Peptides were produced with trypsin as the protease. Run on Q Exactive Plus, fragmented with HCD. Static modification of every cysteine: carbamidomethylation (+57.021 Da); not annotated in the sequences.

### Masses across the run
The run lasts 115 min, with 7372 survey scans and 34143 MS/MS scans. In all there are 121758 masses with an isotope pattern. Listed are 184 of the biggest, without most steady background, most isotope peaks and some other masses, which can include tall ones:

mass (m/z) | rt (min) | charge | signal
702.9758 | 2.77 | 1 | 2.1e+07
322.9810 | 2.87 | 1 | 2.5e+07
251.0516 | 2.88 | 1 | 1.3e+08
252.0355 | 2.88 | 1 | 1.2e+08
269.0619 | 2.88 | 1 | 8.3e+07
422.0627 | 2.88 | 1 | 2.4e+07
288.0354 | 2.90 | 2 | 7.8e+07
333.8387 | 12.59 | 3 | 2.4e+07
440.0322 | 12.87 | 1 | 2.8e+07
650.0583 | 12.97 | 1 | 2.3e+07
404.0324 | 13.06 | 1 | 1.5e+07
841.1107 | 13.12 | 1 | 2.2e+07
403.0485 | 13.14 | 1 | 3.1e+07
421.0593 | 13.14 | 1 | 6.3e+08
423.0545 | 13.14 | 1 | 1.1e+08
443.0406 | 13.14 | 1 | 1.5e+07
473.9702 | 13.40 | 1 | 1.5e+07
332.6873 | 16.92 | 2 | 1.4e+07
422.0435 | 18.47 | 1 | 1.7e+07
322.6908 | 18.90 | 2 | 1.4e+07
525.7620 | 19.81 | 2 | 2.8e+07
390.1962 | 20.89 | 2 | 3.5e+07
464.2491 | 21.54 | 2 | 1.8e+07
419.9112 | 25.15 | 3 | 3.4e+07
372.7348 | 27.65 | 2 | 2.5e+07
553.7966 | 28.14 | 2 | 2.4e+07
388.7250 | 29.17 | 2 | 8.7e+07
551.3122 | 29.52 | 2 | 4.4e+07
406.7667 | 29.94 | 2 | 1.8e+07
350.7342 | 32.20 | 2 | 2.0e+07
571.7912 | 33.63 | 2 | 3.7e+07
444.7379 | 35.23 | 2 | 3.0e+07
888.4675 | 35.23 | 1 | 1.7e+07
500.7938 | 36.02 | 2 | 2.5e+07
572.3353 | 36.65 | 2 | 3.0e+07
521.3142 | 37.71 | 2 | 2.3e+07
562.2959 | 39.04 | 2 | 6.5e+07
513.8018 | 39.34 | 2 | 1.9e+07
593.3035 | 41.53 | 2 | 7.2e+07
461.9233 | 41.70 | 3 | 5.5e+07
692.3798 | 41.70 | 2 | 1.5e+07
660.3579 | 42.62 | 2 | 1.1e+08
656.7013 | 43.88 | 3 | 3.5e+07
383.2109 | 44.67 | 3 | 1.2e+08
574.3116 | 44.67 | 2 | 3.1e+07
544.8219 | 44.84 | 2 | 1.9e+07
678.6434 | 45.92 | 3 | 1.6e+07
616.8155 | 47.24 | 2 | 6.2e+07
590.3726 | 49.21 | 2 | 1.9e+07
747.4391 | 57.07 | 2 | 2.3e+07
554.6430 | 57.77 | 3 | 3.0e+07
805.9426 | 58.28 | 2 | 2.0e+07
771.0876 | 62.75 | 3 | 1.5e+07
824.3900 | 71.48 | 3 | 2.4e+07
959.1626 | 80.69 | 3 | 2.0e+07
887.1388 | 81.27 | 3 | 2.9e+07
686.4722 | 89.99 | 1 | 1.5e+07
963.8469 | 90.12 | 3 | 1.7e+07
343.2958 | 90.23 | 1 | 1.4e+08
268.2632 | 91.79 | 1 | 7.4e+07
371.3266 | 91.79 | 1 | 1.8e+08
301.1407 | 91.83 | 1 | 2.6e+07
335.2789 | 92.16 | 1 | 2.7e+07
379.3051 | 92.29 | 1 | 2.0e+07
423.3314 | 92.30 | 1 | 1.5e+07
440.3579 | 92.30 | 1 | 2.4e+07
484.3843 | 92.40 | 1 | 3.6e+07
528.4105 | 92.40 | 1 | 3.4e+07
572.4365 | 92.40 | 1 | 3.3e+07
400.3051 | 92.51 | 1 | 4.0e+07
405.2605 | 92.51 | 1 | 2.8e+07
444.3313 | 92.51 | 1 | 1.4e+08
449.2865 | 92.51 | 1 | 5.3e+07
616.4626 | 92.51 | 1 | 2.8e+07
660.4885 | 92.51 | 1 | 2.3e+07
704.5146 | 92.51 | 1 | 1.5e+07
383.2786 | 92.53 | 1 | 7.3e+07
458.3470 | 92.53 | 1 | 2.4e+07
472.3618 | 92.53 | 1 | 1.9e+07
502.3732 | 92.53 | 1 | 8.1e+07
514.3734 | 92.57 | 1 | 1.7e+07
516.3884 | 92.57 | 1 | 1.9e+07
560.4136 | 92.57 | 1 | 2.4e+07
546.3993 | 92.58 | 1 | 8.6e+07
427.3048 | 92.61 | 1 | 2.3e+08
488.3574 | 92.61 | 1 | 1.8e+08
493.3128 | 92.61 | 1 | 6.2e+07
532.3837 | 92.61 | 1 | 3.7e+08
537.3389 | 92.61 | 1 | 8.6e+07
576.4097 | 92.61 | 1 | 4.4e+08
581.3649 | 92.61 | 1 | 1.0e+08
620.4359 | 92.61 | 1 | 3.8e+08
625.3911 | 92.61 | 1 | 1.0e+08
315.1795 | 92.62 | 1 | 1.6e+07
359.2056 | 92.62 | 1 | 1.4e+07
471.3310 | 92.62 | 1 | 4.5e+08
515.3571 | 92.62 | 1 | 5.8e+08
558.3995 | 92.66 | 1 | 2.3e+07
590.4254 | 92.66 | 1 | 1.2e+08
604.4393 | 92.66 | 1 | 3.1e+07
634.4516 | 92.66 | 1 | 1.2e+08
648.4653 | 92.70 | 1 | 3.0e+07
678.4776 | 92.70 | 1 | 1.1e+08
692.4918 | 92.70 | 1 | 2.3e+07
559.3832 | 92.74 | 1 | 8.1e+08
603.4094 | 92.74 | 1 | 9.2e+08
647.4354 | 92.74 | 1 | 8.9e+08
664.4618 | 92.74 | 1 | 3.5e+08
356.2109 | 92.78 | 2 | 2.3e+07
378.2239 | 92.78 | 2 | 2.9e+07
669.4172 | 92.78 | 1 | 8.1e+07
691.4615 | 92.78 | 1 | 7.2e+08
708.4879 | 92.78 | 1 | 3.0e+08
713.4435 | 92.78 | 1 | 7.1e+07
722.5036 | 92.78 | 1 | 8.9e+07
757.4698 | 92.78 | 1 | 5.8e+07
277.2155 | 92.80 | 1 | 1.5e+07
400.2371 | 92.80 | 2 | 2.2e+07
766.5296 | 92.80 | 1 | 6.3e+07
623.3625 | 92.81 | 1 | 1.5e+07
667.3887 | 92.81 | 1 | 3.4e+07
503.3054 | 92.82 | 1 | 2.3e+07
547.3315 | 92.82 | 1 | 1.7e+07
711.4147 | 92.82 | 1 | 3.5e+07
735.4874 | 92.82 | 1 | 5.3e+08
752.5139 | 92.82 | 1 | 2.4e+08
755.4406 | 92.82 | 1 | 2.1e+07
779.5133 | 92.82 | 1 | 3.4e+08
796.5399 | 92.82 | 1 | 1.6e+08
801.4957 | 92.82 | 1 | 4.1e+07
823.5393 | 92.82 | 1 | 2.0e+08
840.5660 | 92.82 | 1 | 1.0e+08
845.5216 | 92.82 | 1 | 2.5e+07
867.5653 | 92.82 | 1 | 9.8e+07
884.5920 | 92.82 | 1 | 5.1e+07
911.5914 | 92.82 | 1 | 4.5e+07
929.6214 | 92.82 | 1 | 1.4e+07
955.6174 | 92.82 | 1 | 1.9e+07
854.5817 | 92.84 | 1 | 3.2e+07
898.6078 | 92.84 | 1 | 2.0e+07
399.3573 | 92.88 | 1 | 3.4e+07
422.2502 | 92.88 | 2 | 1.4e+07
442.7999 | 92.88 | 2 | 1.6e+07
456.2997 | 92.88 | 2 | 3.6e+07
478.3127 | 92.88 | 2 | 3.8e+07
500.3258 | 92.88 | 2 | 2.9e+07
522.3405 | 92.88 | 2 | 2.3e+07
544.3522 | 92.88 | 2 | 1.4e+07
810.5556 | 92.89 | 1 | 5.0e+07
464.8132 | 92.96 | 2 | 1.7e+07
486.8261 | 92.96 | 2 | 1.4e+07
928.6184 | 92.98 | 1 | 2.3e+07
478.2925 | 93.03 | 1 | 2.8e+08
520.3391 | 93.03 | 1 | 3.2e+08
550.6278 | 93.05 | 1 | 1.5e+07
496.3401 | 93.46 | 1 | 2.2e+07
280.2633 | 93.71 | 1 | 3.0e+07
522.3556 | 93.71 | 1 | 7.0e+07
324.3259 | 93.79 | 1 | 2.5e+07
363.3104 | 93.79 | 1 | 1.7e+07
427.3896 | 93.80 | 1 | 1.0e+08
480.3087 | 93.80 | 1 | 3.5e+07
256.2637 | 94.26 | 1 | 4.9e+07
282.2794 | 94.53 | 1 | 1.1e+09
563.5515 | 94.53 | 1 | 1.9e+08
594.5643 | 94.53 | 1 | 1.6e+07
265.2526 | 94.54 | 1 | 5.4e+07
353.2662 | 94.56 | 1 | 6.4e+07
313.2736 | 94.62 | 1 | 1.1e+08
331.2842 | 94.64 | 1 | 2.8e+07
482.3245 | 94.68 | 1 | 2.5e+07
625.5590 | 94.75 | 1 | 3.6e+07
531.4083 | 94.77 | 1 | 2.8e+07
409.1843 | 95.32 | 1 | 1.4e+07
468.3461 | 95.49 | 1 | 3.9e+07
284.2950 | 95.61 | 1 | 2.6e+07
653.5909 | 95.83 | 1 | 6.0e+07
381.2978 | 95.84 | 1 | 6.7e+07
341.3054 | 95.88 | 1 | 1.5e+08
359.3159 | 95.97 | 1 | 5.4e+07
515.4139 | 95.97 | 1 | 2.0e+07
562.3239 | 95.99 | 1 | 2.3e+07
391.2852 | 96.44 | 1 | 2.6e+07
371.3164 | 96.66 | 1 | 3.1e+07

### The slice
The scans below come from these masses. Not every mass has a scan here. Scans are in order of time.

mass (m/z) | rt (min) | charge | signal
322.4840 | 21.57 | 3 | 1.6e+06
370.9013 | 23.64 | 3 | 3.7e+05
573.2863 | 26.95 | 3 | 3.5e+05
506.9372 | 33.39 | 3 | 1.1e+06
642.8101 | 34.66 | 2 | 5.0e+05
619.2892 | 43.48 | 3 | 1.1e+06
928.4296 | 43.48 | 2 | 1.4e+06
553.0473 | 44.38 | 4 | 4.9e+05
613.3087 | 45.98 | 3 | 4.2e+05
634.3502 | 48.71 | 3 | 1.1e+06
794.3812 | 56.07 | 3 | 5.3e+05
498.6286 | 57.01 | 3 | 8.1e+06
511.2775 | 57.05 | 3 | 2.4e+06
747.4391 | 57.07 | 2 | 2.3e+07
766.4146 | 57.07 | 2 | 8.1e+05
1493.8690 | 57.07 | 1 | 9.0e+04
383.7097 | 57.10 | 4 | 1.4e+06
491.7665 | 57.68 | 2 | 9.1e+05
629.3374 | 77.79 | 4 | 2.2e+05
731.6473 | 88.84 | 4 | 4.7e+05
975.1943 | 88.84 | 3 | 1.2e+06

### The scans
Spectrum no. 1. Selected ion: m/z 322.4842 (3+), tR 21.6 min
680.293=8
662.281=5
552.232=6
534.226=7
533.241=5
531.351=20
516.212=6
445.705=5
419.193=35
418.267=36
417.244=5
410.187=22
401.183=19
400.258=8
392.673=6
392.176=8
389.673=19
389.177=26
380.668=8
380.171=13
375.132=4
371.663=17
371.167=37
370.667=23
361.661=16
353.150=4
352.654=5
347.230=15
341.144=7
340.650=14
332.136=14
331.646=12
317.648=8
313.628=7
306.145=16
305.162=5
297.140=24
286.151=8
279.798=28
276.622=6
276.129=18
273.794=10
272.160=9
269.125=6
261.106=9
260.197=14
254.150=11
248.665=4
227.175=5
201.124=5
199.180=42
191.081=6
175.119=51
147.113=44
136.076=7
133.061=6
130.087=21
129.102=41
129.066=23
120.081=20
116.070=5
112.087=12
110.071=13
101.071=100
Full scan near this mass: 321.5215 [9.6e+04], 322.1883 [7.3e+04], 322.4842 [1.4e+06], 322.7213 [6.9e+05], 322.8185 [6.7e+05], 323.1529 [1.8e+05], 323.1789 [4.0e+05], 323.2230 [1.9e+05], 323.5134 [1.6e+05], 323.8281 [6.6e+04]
Suggested sequence: GAPEGVLER, carrying a calcium ion in place of two protons (+37.947 Da) at an undetermined site (fairly high)
Fragment annotation:
101.071 → a2
175.119 → y1
419.193 → y7^2
279.798 → y7^3
370.667 → y6^2
129.066 → b2
410.187 → y7-H2O^2
361.661 → y6-H2O^2
112.087 → R-NH3 immonium
286.151 → y2-H2O
534.226 → internal-PE[Cation:Ca]GVL
445.705 → y8-H2O^2
662.281 → b7
417.244 → y3

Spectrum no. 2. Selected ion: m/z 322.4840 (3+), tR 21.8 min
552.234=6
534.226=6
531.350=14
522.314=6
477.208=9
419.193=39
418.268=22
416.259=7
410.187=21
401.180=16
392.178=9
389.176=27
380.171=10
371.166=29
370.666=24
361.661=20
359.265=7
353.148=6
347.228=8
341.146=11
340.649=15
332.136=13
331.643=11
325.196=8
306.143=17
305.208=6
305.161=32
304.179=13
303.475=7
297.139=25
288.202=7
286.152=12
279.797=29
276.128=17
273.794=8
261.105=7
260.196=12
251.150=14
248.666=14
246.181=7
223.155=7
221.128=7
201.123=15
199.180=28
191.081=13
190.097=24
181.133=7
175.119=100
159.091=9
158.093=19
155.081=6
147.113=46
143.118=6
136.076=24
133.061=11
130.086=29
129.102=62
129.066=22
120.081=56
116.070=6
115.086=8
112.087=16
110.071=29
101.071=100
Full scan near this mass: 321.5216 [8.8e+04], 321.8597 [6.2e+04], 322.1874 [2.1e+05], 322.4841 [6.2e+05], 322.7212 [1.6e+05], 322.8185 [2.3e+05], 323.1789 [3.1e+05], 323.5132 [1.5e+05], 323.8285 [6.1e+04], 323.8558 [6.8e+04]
Same neutral mass and time as scan 1, whose b2, y6^2, y7^2 and y7^3 are here too. So it is probably the same peptide, although on its own this scan gives no match.
Suggested sequence: none found

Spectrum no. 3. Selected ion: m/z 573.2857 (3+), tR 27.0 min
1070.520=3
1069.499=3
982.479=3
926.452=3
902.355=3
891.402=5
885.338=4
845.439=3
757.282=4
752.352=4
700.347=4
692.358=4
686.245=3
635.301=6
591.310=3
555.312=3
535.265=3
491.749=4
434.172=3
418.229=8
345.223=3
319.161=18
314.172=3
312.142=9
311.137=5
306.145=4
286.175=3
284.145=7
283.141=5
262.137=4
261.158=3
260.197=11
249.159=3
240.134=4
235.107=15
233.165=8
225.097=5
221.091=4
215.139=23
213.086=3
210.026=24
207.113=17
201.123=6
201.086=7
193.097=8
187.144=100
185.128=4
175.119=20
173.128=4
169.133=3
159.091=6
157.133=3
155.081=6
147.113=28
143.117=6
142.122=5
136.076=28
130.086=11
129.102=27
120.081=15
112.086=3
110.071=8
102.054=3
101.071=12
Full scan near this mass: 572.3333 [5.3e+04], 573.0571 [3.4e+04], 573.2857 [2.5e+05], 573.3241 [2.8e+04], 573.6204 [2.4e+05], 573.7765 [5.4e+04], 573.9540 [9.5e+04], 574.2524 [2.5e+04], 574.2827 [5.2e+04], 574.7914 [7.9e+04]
Suggested sequence: GPPSRPGSRLDQIGSR + a calcium ion in place of two protons (+37.947 Da) (site open) (very low)
Fragment annotation:
175.119 → y1
101.071 → Q immonium
155.081 → b2
635.301 → b12-NH3^2
491.749 → y8^2
700.347 → b13^2
1069.499 → y9
112.086 → R-NH3 immonium
982.479 → y8
535.265 → y9^2

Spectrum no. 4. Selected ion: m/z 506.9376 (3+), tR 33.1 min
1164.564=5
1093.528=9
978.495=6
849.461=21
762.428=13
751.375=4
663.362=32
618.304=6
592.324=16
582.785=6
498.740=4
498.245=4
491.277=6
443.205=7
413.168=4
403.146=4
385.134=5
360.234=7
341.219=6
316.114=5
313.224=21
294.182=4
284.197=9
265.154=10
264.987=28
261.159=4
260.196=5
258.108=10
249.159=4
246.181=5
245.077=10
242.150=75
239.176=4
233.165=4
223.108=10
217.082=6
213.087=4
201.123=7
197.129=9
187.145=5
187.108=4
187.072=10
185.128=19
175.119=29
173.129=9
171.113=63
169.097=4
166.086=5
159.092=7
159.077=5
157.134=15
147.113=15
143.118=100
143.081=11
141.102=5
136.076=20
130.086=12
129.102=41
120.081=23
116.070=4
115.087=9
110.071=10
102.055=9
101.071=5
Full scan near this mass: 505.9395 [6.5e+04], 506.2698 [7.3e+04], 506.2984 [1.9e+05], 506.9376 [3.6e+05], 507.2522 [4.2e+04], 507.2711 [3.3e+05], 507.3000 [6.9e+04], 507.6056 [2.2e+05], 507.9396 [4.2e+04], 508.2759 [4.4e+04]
Suggested sequence: no peptide assigned

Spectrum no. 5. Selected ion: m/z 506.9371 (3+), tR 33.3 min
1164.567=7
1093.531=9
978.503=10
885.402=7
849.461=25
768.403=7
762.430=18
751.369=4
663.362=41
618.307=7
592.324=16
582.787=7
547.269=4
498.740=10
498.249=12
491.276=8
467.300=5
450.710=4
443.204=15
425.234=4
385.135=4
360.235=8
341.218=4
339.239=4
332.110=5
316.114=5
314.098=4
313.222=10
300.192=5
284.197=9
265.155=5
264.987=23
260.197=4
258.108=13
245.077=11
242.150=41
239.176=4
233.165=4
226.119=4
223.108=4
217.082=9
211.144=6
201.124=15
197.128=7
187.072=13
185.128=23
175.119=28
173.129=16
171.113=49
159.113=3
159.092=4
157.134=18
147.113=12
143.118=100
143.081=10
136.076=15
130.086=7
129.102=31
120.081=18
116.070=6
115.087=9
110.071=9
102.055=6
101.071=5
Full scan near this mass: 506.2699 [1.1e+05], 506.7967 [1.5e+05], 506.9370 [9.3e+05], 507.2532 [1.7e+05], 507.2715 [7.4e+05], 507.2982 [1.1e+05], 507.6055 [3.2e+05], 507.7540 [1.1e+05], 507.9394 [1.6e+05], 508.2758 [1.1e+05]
Suggested sequence: no reliable match

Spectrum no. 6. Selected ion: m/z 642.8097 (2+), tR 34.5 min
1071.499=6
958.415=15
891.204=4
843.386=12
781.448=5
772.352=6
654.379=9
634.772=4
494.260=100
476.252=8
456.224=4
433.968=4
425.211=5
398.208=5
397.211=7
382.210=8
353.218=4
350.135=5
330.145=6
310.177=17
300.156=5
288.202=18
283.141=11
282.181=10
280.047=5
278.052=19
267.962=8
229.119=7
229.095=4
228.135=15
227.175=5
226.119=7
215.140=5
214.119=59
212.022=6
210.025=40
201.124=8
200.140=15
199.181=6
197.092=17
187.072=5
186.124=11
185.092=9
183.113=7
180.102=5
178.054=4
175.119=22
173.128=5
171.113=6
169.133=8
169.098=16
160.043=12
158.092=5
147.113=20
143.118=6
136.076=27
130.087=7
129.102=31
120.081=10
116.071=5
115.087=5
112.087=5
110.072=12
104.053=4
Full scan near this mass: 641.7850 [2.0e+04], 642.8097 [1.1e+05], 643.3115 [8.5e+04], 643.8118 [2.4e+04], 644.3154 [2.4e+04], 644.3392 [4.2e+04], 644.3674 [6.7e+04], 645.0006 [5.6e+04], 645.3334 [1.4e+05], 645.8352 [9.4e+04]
Suggested sequence: VNLDAYDPSYK (high)
Fragment annotation:
494.260 → y4
214.119 → b2
129.102 → y1-H2O
136.076 → Y immonium
147.113 → y1
310.177 → y2
197.092 → b2-NH3
200.140 → internal-NL-CO
958.415 → y8
228.135 → internal-NL
843.386 → y7
186.124 → a2
185.092 → internal-PS
476.252 → y4-H2O
201.124 → internal-LD-CO
130.087 → y1-NH3
229.119 → internal-LD
397.211 → y3
1071.499 → y9
772.352 → y6
187.072 → internal-DA
350.135 → internal-DAY
300.156 → internal-LDA

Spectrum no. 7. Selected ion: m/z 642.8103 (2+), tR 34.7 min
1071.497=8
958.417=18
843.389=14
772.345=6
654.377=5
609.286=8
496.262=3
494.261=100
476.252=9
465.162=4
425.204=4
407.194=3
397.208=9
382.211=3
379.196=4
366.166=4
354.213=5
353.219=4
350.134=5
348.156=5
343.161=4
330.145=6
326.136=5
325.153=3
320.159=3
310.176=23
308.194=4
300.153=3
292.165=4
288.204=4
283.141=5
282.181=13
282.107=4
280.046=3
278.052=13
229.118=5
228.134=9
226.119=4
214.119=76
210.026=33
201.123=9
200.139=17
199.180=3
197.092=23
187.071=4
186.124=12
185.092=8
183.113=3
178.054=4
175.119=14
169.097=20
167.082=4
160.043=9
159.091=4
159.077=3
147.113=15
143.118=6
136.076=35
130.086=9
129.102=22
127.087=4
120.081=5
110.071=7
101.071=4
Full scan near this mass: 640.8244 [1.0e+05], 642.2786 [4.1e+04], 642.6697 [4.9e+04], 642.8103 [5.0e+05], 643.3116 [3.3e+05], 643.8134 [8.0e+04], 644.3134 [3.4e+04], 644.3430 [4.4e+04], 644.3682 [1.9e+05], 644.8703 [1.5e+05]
The same precursor as scan 6 and at about the same time. Shared peaks include that scan's y1, y2, y3, y4, y6, y7, y8 and y9.
Suggested sequence: VNLDAYDPSYK (high)
Fragment annotation:
494.261 → y4
214.119 → b2
136.076 → Y immonium
197.092 → b2-NH3
310.176 → y2
129.102 → y1-H2O
958.417 → y8
200.139 → internal-NL-CO
147.113 → y1
843.389 → y7
186.124 → a2
228.134 → internal-NL
476.252 → y4-H2O
397.208 → y3
201.123 → internal-LD-CO
130.086 → y1-NH3
1071.497 → y9
609.286 → y5
185.092 → internal-PS
772.345 → y6
330.145 → internal-PSY-H2O
348.156 → internal-PSY
229.118 → internal-LD
350.134 → internal-DAY
187.071 → internal-DA
343.161 → internal-NLD
425.204 → b4-NH3
465.162 → internal-DAYD
167.082 → internal-PS-H2O
292.165 → y2-H2O
379.196 → y3-H2O
159.077 → internal-DA-CO
300.153 → internal-LDA

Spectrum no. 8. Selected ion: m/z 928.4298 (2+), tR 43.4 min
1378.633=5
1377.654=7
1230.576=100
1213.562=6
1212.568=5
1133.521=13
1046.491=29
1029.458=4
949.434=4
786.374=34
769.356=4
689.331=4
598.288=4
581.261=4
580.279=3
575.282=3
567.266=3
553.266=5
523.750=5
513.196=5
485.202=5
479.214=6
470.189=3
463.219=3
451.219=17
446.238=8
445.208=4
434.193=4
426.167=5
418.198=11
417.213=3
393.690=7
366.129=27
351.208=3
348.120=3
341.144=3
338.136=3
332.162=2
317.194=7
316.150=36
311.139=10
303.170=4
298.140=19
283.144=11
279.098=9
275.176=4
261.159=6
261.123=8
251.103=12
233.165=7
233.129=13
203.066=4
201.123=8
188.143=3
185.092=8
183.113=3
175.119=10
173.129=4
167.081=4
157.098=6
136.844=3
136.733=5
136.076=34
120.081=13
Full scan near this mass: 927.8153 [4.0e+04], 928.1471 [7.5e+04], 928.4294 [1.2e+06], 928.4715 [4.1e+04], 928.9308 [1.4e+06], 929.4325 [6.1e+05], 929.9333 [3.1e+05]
Suggested sequence: LSDYFPSPYPNEEAAR (high)
Fragment annotation:
1230.576 → y11
316.150 → b3
786.374 → y7
136.076 → Y immonium
1046.491 → y9
366.129 → internal-SDY
298.140 → b3-H2O
451.219 → a4
233.129 → internal-PY-CO
1133.521 → y10
120.081 → F immonium
251.103 → internal-DY-CO
283.144 → internal-YF-CO
311.139 → internal-YF
175.119 → y1
279.098 → internal-DY
446.238 → y4
201.123 → b2
261.123 → internal-PY
185.092 → internal-PS
317.194 → y3
1377.654 → y12
1213.562 → y11-NH3
157.098 → internal-PS-CO
479.214 → b4
523.750 → y9^2
426.167 → internal-DYF
1212.568 → y11-H2O
513.196 → internal-SDYF
445.208 → internal-PSPY
167.081 → internal-PS-H2O
949.434 → y8
689.331 → y6
1029.458 → y9-NH3
769.356 → y7-NH3
203.066 → internal-SD
173.129 → a2
470.189 → internal-PNEE
348.120 → internal-SDY-H2O
341.144 → internal-PNE
567.266 → y10^2
183.113 → b2-H2O
575.282 → y5
332.162 → internal-FPS

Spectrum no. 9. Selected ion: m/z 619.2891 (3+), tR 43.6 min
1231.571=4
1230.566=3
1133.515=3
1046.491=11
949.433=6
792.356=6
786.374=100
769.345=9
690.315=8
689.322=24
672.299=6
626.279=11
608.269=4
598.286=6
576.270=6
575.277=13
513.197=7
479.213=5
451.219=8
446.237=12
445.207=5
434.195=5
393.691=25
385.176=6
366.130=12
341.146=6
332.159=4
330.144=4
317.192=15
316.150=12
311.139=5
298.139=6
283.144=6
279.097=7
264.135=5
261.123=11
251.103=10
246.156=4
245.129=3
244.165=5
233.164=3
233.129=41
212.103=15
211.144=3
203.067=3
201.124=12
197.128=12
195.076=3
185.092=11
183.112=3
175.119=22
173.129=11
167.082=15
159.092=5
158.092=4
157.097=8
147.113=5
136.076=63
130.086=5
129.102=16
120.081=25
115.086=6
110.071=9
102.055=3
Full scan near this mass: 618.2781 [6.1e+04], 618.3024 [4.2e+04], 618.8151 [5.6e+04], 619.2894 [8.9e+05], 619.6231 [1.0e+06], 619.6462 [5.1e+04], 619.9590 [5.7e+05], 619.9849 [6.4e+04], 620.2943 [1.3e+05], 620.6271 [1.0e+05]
Same neutral mass as scan 8, at another charge and at about the same time. The peaks in common include that scan's y4, y5, y6, y7, y8, y9, y10 and y11.
Suggested sequence: LSDYFPSPYPNEEAAR (high)
Fragment annotation:
786.374 → y7
136.076 → Y immonium
233.129 → internal-PY-CO
120.081 → F immonium
393.691 → y7^2
689.322 → y6
175.119 → y1
212.103 → internal-PN
317.192 → y3
167.082 → internal-PS-H2O
575.277 → y5
366.130 → internal-SDY
316.150 → b3
446.237 → y4
201.124 → b2
173.129 → a2
185.092 → internal-PS
261.123 → internal-PY
1046.491 → y9
626.279 → b5
251.103 → internal-DY-CO
769.345 → y7-NH3
451.219 → a4
157.097 → internal-PS-CO
513.197 → internal-SDYF
279.097 → internal-DY
598.286 → a5
341.146 → internal-PNE
949.433 → y8
672.299 → y6-NH3
385.176 → y7-NH3^2
283.144 → internal-YF-CO
792.356 → b7-H2O
298.139 → b3-H2O
311.139 → internal-YF
479.213 → b4
445.207 → internal-PSPY
158.092 → y1-NH3
332.159 → internal-FPS
1231.571 → y11 M+1
246.156 → y2
608.269 → b5-H2O
1133.515 → y10
102.055 → E immonium
1230.566 → y11
183.112 → b2-H2O
203.067 → internal-SD
245.129 → internal-FP

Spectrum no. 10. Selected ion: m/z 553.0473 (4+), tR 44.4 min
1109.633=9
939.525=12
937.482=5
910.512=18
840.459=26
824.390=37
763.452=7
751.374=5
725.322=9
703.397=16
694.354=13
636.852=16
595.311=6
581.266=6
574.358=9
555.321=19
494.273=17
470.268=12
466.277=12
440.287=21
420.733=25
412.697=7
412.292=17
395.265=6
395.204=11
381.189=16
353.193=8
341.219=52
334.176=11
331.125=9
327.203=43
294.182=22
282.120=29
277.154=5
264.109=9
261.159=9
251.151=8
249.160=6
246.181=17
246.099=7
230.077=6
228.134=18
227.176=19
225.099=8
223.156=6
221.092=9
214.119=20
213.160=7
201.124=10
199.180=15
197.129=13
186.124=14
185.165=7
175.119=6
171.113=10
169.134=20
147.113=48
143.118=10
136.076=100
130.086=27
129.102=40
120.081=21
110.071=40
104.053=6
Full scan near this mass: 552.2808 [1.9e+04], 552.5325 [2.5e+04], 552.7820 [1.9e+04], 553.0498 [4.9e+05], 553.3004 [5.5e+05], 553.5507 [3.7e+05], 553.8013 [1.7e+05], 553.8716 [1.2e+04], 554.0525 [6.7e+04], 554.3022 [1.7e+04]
Suggested sequence: VGSHITGGDLYGLVHENTLVK (high)
Fragment annotation:
136.076 → Y immonium
147.113 → y1
110.071 → H immonium
129.102 → a2
824.390 → b9
282.120 → internal-GSH
130.086 → y1-NH3
840.459 → y7
420.733 → y7^2
555.321 → y10^2
246.181 → y2
494.273 → b5
703.397 → y6
636.852 → y11^2
381.189 → b4
466.277 → a5
939.525 → y8
470.268 → y8^2
334.176 → internal-LYG
395.204 → internal-GSHI
143.118 → internal-GL-CO
171.113 → internal-GL
221.092 → internal-YG
574.358 → y5
264.109 → internal-GSH-H2O
1109.633 → y10
331.125 → internal-TGGD
251.151 → internal-HI
225.099 → internal-SH
353.193 → a4
185.165 → internal-LV-CO
412.697 → b9^2
213.160 → internal-LV
249.160 → internal-LY-CO
223.156 → internal-HI-CO
230.077 → internal-GGD
937.482 → b10
277.154 → internal-LY

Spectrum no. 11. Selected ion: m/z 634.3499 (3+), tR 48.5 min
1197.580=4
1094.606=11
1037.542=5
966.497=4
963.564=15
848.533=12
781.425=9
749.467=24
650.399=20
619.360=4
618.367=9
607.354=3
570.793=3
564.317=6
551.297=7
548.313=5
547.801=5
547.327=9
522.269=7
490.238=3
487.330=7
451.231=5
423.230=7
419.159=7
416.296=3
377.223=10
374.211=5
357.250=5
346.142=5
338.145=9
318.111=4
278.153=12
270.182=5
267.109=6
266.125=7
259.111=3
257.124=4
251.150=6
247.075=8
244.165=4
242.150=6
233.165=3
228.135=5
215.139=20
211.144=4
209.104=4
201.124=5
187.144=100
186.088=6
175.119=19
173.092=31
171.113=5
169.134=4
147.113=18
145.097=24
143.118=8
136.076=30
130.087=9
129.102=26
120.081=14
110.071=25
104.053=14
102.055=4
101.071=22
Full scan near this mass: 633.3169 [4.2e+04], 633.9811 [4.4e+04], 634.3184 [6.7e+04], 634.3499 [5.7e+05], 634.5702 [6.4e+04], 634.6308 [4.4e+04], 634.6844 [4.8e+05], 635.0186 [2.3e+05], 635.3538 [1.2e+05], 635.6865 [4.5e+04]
Suggested sequence: no reliable match

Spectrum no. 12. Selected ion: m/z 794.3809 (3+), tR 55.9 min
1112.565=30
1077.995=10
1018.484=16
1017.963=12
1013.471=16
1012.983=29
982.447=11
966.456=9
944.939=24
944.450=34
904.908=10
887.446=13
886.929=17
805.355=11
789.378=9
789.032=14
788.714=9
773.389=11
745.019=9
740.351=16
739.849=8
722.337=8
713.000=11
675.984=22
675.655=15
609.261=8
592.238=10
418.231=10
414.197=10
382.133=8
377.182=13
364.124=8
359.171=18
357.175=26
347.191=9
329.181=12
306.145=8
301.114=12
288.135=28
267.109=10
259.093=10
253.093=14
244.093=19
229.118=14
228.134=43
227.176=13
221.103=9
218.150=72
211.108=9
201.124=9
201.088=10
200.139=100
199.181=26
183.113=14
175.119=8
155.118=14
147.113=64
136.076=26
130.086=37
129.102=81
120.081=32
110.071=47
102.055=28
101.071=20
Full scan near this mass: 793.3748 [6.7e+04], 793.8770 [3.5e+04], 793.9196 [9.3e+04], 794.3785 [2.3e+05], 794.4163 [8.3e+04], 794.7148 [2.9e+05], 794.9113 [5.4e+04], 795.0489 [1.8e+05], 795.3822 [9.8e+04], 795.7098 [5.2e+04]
Suggested sequence: no reliable match

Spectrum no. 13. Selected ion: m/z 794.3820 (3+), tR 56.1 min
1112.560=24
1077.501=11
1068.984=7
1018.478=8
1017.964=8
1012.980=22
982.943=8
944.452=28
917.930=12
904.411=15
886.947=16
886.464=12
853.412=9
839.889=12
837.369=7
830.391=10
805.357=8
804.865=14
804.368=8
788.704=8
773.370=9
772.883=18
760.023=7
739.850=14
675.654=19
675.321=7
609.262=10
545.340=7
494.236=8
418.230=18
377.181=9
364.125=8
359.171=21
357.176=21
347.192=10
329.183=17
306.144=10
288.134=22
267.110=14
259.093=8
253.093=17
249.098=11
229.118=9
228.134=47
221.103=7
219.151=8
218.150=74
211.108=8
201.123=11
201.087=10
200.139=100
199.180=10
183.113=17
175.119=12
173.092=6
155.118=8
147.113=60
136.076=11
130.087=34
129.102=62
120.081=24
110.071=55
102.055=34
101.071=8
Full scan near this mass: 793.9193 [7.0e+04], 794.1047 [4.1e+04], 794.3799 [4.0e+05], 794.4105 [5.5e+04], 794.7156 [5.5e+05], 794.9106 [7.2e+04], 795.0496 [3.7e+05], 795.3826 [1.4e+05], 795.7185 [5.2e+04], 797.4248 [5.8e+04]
Suggested sequence: no peptide assigned

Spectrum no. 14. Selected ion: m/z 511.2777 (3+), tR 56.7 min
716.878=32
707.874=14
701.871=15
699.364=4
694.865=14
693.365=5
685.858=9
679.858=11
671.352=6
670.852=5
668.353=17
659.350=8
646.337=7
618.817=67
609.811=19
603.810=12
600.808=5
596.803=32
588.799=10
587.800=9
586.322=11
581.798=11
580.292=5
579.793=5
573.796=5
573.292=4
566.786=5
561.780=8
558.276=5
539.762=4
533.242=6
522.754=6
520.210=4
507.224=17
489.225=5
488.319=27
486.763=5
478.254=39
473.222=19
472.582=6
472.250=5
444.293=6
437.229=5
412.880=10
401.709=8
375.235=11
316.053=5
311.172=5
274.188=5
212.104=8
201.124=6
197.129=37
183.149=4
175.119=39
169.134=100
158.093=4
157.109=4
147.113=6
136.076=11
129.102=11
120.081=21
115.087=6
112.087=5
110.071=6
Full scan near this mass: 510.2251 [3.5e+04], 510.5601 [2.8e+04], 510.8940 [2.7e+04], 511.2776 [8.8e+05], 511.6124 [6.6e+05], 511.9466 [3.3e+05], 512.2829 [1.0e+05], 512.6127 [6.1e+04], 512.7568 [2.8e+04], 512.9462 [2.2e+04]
Suggested sequence: VPVPNVSVVDLTVR with a calcium ion in place of two protons (+37.947 Da); the site is not settled (fairly high)
Fragment annotation:
169.134 → a2
618.817 → y11^2
175.119 → y1
478.254 → y13^3
197.129 → b2
716.878 → y13^2
488.319 → y4
609.811 → y11-H2O^2
668.353 → y12^2
707.874 → y13-H2O^2
375.235 → y3
412.880 → y11^3
212.104 → internal-PN
659.350 → y12-H2O^2
561.780 → y10-NH3^2
201.124 → internal-TV
112.087 → R-NH3 immonium
274.188 → y2
311.172 → internal-VPN
157.109 → y1-H2O
158.093 → y1-NH3

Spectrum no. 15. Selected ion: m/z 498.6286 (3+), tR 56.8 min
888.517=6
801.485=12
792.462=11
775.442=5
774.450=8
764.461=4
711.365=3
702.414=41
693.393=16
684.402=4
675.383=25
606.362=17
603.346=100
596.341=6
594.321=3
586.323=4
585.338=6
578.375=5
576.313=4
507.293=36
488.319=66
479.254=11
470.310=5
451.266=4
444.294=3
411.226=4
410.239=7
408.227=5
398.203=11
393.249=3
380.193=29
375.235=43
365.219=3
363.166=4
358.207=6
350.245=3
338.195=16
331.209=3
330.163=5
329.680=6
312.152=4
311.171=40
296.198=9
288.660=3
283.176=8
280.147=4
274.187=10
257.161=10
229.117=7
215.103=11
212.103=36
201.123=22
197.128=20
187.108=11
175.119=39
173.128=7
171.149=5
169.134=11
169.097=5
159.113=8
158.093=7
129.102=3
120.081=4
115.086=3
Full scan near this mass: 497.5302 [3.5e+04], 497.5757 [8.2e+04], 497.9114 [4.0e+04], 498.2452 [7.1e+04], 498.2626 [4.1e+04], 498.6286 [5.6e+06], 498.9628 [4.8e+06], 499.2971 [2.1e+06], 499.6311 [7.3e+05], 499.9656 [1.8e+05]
Against scan 14, the neutral mass is about 37.95 Da lighter. The peaks in common include scan 14's b2, y1, y2, y3 and y4.
Suggested sequence: VPVPNVSVVDLTVR (high)
Fragment annotation:
603.346 → y5
488.319 → y4
375.235 → y3
702.414 → y6
311.171 → internal-VPN
175.119 → y1
212.103 → internal-PN
507.293 → b5
675.383 → b7-H2O
201.123 → internal-TV
197.128 → b2
606.362 → b6
693.393 → b7
801.485 → y7
187.108 → internal-VS
398.203 → internal-PNVS
215.103 → internal-VD
792.462 → b8
169.134 → a2
274.187 → y2
257.161 → y2-NH3
296.198 → b3
774.450 → b8-H2O
159.113 → internal-VS-CO
173.128 → internal-TV-CO
229.117 → internal-DL
158.093 → y1-NH3
410.239 → internal-VPNV
888.517 → y8
358.207 → y3-NH3
596.341 → internal-PNVSVV
585.338 → y5-H2O
169.097 → internal-VS-H2O
330.163 → internal-DLT
470.310 → y4-H2O
775.442 → b8-NH3
408.227 → internal-PVPN
684.402 → y6-H2O
586.323 → y5-NH3
594.321 → internal-PVPNVS
393.249 → b4

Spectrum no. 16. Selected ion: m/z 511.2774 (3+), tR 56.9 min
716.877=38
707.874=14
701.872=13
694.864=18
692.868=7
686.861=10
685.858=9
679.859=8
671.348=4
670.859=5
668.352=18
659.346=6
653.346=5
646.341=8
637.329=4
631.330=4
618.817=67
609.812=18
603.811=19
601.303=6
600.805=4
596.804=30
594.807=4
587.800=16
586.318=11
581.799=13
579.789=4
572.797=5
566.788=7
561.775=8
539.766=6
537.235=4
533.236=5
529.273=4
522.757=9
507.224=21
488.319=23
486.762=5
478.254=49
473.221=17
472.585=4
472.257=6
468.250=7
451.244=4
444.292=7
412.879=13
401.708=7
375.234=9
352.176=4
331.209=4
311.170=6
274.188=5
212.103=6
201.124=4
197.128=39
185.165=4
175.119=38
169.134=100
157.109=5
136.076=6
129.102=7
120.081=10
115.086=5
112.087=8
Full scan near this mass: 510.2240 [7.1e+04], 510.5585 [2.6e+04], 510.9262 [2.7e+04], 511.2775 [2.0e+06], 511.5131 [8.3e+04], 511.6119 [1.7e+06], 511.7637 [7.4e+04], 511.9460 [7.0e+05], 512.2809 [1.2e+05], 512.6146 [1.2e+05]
The same precursor as scan 14 and at about the same time. Shared peaks include scan 14's y2, y3, y4, y11^2, y11^3, y12^2, y13^2 and y13^3.
Suggested sequence: VPVPNVSVVDLTVR + a calcium ion in place of two protons (+37.947 Da) (site open) (fairly high)
Fragment annotation:
169.134 → a2
618.817 → y11^2
478.254 → y13^3
197.128 → b2
175.119 → y1
716.877 → y13^2
488.319 → y4
609.812 → y11-H2O^2
668.352 → y12^2
707.874 → y13-H2O^2
412.879 → y11^3
375.234 → y3
112.087 → R-NH3 immonium
561.775 → y10-NH3^2
659.346 → y12-H2O^2
212.103 → internal-PN
311.170 → internal-VPN
157.109 → y1-H2O
274.188 → y2
201.124 → internal-TV

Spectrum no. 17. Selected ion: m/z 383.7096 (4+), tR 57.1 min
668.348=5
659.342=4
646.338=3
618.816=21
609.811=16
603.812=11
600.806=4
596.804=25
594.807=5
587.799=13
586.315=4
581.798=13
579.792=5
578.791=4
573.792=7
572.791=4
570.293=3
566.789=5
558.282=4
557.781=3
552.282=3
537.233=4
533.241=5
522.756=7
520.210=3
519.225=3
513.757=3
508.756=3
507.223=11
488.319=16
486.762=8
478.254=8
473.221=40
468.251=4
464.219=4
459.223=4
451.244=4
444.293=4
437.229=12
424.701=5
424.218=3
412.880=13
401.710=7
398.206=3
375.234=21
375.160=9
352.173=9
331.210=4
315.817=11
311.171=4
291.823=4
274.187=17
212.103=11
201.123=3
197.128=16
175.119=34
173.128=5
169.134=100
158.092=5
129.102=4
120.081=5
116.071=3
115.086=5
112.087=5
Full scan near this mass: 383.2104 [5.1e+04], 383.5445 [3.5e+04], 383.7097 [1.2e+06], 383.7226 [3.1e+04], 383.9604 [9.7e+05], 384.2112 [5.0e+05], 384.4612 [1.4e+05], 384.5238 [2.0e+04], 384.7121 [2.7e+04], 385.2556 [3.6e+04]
Same neutral mass as scan 16, at another charge and at about the same time. The peaks in common include scan 16's b2, y1, y2, y3, y4, y11^2 and y12^2.
Suggested sequence: VPVPNVSVVDLTVR with a calcium ion in place of two protons (+37.947 Da) (unlocalised) (fairly high)
Fragment annotation:
169.134 → a2
175.119 → y1
375.234 → y3
618.816 → y11^2
274.187 → y2
488.319 → y4
609.811 → y11-H2O^2
197.128 → b2
212.103 → internal-PN
668.348 → y12^2
173.128 → internal-TV-CO
158.092 → y1-NH3
112.087 → R-NH3 immonium
659.342 → y12-H2O^2
311.171 → internal-VPN
398.206 → internal-PNVS
201.123 → internal-TV
570.293 → y10^2

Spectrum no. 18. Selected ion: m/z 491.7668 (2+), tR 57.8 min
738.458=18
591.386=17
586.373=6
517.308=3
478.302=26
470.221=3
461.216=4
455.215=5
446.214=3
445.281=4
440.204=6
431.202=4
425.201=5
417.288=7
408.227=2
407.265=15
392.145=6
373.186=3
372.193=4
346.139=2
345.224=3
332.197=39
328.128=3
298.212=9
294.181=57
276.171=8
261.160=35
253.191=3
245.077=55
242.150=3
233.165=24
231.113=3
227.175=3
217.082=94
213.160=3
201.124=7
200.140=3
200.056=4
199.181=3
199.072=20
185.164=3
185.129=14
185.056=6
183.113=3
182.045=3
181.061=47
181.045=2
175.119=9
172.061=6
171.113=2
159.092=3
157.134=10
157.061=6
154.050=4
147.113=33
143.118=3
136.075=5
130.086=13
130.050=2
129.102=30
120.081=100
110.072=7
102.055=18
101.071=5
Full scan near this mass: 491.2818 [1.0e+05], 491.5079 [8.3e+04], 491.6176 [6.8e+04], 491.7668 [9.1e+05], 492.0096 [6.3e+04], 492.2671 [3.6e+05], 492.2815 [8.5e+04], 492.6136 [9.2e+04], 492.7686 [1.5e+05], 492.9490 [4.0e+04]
Suggested sequence: none found

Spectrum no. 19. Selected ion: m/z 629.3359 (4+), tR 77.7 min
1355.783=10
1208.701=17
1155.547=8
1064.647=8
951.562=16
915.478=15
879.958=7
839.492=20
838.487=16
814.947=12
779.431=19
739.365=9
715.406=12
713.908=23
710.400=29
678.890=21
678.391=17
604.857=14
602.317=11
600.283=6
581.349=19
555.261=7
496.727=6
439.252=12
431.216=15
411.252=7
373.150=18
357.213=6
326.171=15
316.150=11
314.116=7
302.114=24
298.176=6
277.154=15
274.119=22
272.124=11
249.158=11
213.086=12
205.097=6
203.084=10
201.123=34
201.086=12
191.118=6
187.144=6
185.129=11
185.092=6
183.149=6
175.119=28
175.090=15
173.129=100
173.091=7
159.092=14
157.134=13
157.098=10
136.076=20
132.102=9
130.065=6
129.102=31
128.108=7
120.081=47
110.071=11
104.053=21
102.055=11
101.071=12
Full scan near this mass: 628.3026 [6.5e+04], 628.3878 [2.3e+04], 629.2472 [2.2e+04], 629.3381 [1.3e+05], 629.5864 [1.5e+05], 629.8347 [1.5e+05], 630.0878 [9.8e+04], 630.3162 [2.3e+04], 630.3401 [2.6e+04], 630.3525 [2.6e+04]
Suggested sequence: no peptide assigned

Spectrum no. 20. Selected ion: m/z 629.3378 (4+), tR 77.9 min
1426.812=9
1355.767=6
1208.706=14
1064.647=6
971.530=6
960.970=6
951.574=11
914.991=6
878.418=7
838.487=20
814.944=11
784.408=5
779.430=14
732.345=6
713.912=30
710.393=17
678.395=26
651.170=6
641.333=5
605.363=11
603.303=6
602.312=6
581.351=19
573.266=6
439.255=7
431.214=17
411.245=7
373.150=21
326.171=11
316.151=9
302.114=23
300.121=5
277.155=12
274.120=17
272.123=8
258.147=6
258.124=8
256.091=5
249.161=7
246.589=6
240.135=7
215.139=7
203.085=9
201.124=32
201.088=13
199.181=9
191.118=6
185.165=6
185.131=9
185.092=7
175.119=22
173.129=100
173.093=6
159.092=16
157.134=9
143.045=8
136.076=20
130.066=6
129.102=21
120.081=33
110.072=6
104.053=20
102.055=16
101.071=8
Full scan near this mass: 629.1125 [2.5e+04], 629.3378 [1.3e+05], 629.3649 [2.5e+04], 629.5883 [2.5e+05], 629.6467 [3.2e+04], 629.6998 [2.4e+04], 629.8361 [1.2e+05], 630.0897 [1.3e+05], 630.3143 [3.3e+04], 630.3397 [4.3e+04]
Suggested sequence: no peptide assigned

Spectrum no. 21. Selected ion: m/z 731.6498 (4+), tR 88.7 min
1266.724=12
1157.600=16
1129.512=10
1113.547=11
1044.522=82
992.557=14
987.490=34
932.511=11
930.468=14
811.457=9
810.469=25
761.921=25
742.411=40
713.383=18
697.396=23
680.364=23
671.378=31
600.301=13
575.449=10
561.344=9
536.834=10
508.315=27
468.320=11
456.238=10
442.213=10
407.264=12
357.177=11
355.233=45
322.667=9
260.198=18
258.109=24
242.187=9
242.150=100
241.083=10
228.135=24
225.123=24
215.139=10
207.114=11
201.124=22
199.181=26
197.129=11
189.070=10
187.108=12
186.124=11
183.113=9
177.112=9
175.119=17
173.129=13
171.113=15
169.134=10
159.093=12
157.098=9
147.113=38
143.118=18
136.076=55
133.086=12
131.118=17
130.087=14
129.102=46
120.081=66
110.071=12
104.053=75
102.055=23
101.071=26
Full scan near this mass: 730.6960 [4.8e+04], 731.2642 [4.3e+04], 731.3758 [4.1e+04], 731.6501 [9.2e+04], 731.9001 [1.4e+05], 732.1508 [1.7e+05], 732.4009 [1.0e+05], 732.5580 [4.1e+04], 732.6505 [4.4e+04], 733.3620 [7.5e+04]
Suggested sequence: IQLIENLLDKVNEMIIGGGM[Oxidation]AFTFLK (high)
Fragment annotation:
242.150 → b2
1044.522 → y10
104.053 → M immonium
120.081 → F immonium
129.102 → y1-H2O
355.233 → b3
147.113 → y1
987.490 → y9
508.315 → y4
101.071 → Q immonium
761.921 → b13^2
228.135 → internal-NL
225.123 → b2-NH3
102.055 → E immonium
697.396 → b12^2
260.198 → y2
143.118 → internal-IG-CO
1157.600 → y11
171.113 → internal-IG
130.087 → y1-NH3
930.468 → y8
407.264 → y3
357.177 → internal-IEN
468.320 → b4
242.187 → y2-H2O

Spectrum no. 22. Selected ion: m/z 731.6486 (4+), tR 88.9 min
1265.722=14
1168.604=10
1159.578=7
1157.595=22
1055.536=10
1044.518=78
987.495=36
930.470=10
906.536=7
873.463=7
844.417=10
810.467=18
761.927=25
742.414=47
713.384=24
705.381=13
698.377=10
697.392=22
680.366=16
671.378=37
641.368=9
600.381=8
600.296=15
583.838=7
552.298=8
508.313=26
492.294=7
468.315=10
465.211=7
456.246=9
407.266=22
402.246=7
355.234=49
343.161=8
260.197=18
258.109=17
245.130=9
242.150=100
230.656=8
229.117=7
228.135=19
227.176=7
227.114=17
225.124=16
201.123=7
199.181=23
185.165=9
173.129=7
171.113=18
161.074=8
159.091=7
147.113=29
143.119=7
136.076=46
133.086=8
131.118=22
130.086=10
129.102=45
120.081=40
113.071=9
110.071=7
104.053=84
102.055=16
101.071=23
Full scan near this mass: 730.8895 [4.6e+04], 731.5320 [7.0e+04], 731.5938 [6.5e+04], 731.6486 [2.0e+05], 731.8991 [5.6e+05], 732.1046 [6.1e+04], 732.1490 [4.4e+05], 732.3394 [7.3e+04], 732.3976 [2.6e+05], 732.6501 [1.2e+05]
The same precursor as scan 21 and at about the same time. Recurring here: scan 21's y1, y2, y3, y4, y8, y9, y10 and y11.
Suggested sequence: IQLIENLLDKVNEMIIGGGM[Oxidation]AFTFLK (high)
Fragment annotation:
242.150 → b2
104.053 → M immonium
1044.518 → y10
355.234 → b3
129.102 → y1-H2O
120.081 → F immonium
987.495 → y9
147.113 → y1
508.313 → y4
761.927 → b13^2
101.071 → Q immonium
199.181 → internal-LI-CO
1157.595 → y11
407.266 → y3
228.135 → internal-NL
171.113 → internal-IG
260.197 → y2
102.055 → E immonium
225.124 → b2-NH3
930.470 → y8
130.086 → y1-NH3
468.315 → b4
245.130 → internal-MI
456.246 → internal-NLLD
343.161 → internal-VNE
227.176 → internal-LI
229.117 → internal-LD
201.123 → internal-LD-CO
143.119 → internal-IG-CO

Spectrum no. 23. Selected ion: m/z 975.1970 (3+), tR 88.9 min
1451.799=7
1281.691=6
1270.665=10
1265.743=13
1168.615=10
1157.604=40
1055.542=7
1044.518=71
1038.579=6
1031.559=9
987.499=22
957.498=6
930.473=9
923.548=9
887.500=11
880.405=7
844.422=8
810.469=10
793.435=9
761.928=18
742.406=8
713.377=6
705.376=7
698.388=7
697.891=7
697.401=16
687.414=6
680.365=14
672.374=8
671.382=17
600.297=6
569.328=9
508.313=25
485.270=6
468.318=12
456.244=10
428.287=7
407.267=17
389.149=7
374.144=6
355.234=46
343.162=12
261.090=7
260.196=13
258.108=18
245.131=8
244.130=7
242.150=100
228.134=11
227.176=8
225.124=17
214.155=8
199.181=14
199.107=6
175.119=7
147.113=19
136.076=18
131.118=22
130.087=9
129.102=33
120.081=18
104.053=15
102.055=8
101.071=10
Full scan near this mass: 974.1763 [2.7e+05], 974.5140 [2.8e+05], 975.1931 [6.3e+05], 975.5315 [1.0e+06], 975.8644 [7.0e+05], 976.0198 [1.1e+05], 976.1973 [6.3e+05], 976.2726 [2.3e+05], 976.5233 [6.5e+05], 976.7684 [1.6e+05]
The same neutral mass as scan 21, in a different charge state and at about the same time. The peaks in common include scan 21's y1, y2, y3, y4, y8, y9, y10 and y11.
Suggested sequence: IQLIENLLDKVNEMIIGGGM[Oxidation]AFTFLK (high)
Fragment annotation:
242.150 → b2
1044.518 → y10
355.234 → b3
1157.604 → y11
129.102 → y1-H2O
508.313 → y4
987.499 → y9
147.113 → y1
761.928 → b13^2
120.081 → F immonium
407.267 → y3
225.124 → b2-NH3
697.401 → b12^2
104.053 → M immonium
199.181 → internal-LI-CO
260.196 → y2
343.162 → internal-VNE
468.318 → b4
228.134 → internal-NL
101.071 → Q immonium
456.244 → internal-NLLD
130.087 → y1-NH3
930.473 → y8
102.055 → E immonium
227.176 → internal-LI
214.155 → a2
245.131 → internal-MI
261.090 → internal-EM
244.130 → internal-DK

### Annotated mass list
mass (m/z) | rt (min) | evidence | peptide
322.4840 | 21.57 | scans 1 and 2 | GAPEGVLER with a calcium ion in place of two protons (+37.947 Da) (unlocalised)
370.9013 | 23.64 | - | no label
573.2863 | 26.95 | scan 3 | GPPSRPGSRLDQIGSR plus a calcium ion in place of two protons (+37.947 Da), site not determined (only a guess)
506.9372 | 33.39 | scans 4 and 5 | no label
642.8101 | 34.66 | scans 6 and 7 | VNLDAYDPSYK
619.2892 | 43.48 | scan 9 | LSDYFPSPYPNEEAAR
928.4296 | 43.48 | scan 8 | LSDYFPSPYPNEEAAR
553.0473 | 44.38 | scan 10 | VGSHITGGDLYGLVHENTLVK
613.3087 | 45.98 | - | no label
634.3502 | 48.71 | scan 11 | no label
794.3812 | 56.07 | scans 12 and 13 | no label
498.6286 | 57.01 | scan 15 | VPVPNVSVVDLTVR
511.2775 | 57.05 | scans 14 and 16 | VPVPNVSVVDLTVR + a calcium ion in place of two protons (+37.947 Da) (site open)
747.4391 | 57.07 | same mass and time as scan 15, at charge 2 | VPVPNVSVVDLTVR
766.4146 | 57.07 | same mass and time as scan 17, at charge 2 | VPVPNVSVVDLTVR + a calcium ion in place of two protons (+37.947 Da) (site open)
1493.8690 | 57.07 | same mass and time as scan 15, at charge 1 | VPVPNVSVVDLTVR
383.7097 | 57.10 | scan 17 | VPVPNVSVVDLTVR, carrying a calcium ion in place of two protons (+37.947 Da) at an undetermined site
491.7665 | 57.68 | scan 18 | no label
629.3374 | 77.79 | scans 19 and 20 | no label
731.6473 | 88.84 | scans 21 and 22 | IQLIENLLDKVNEMIIGGGM[Oxidation]AFTFLK
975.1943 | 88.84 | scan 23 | IQLIENLLDKVNEMIIGGGM[Oxidation]AFTFLK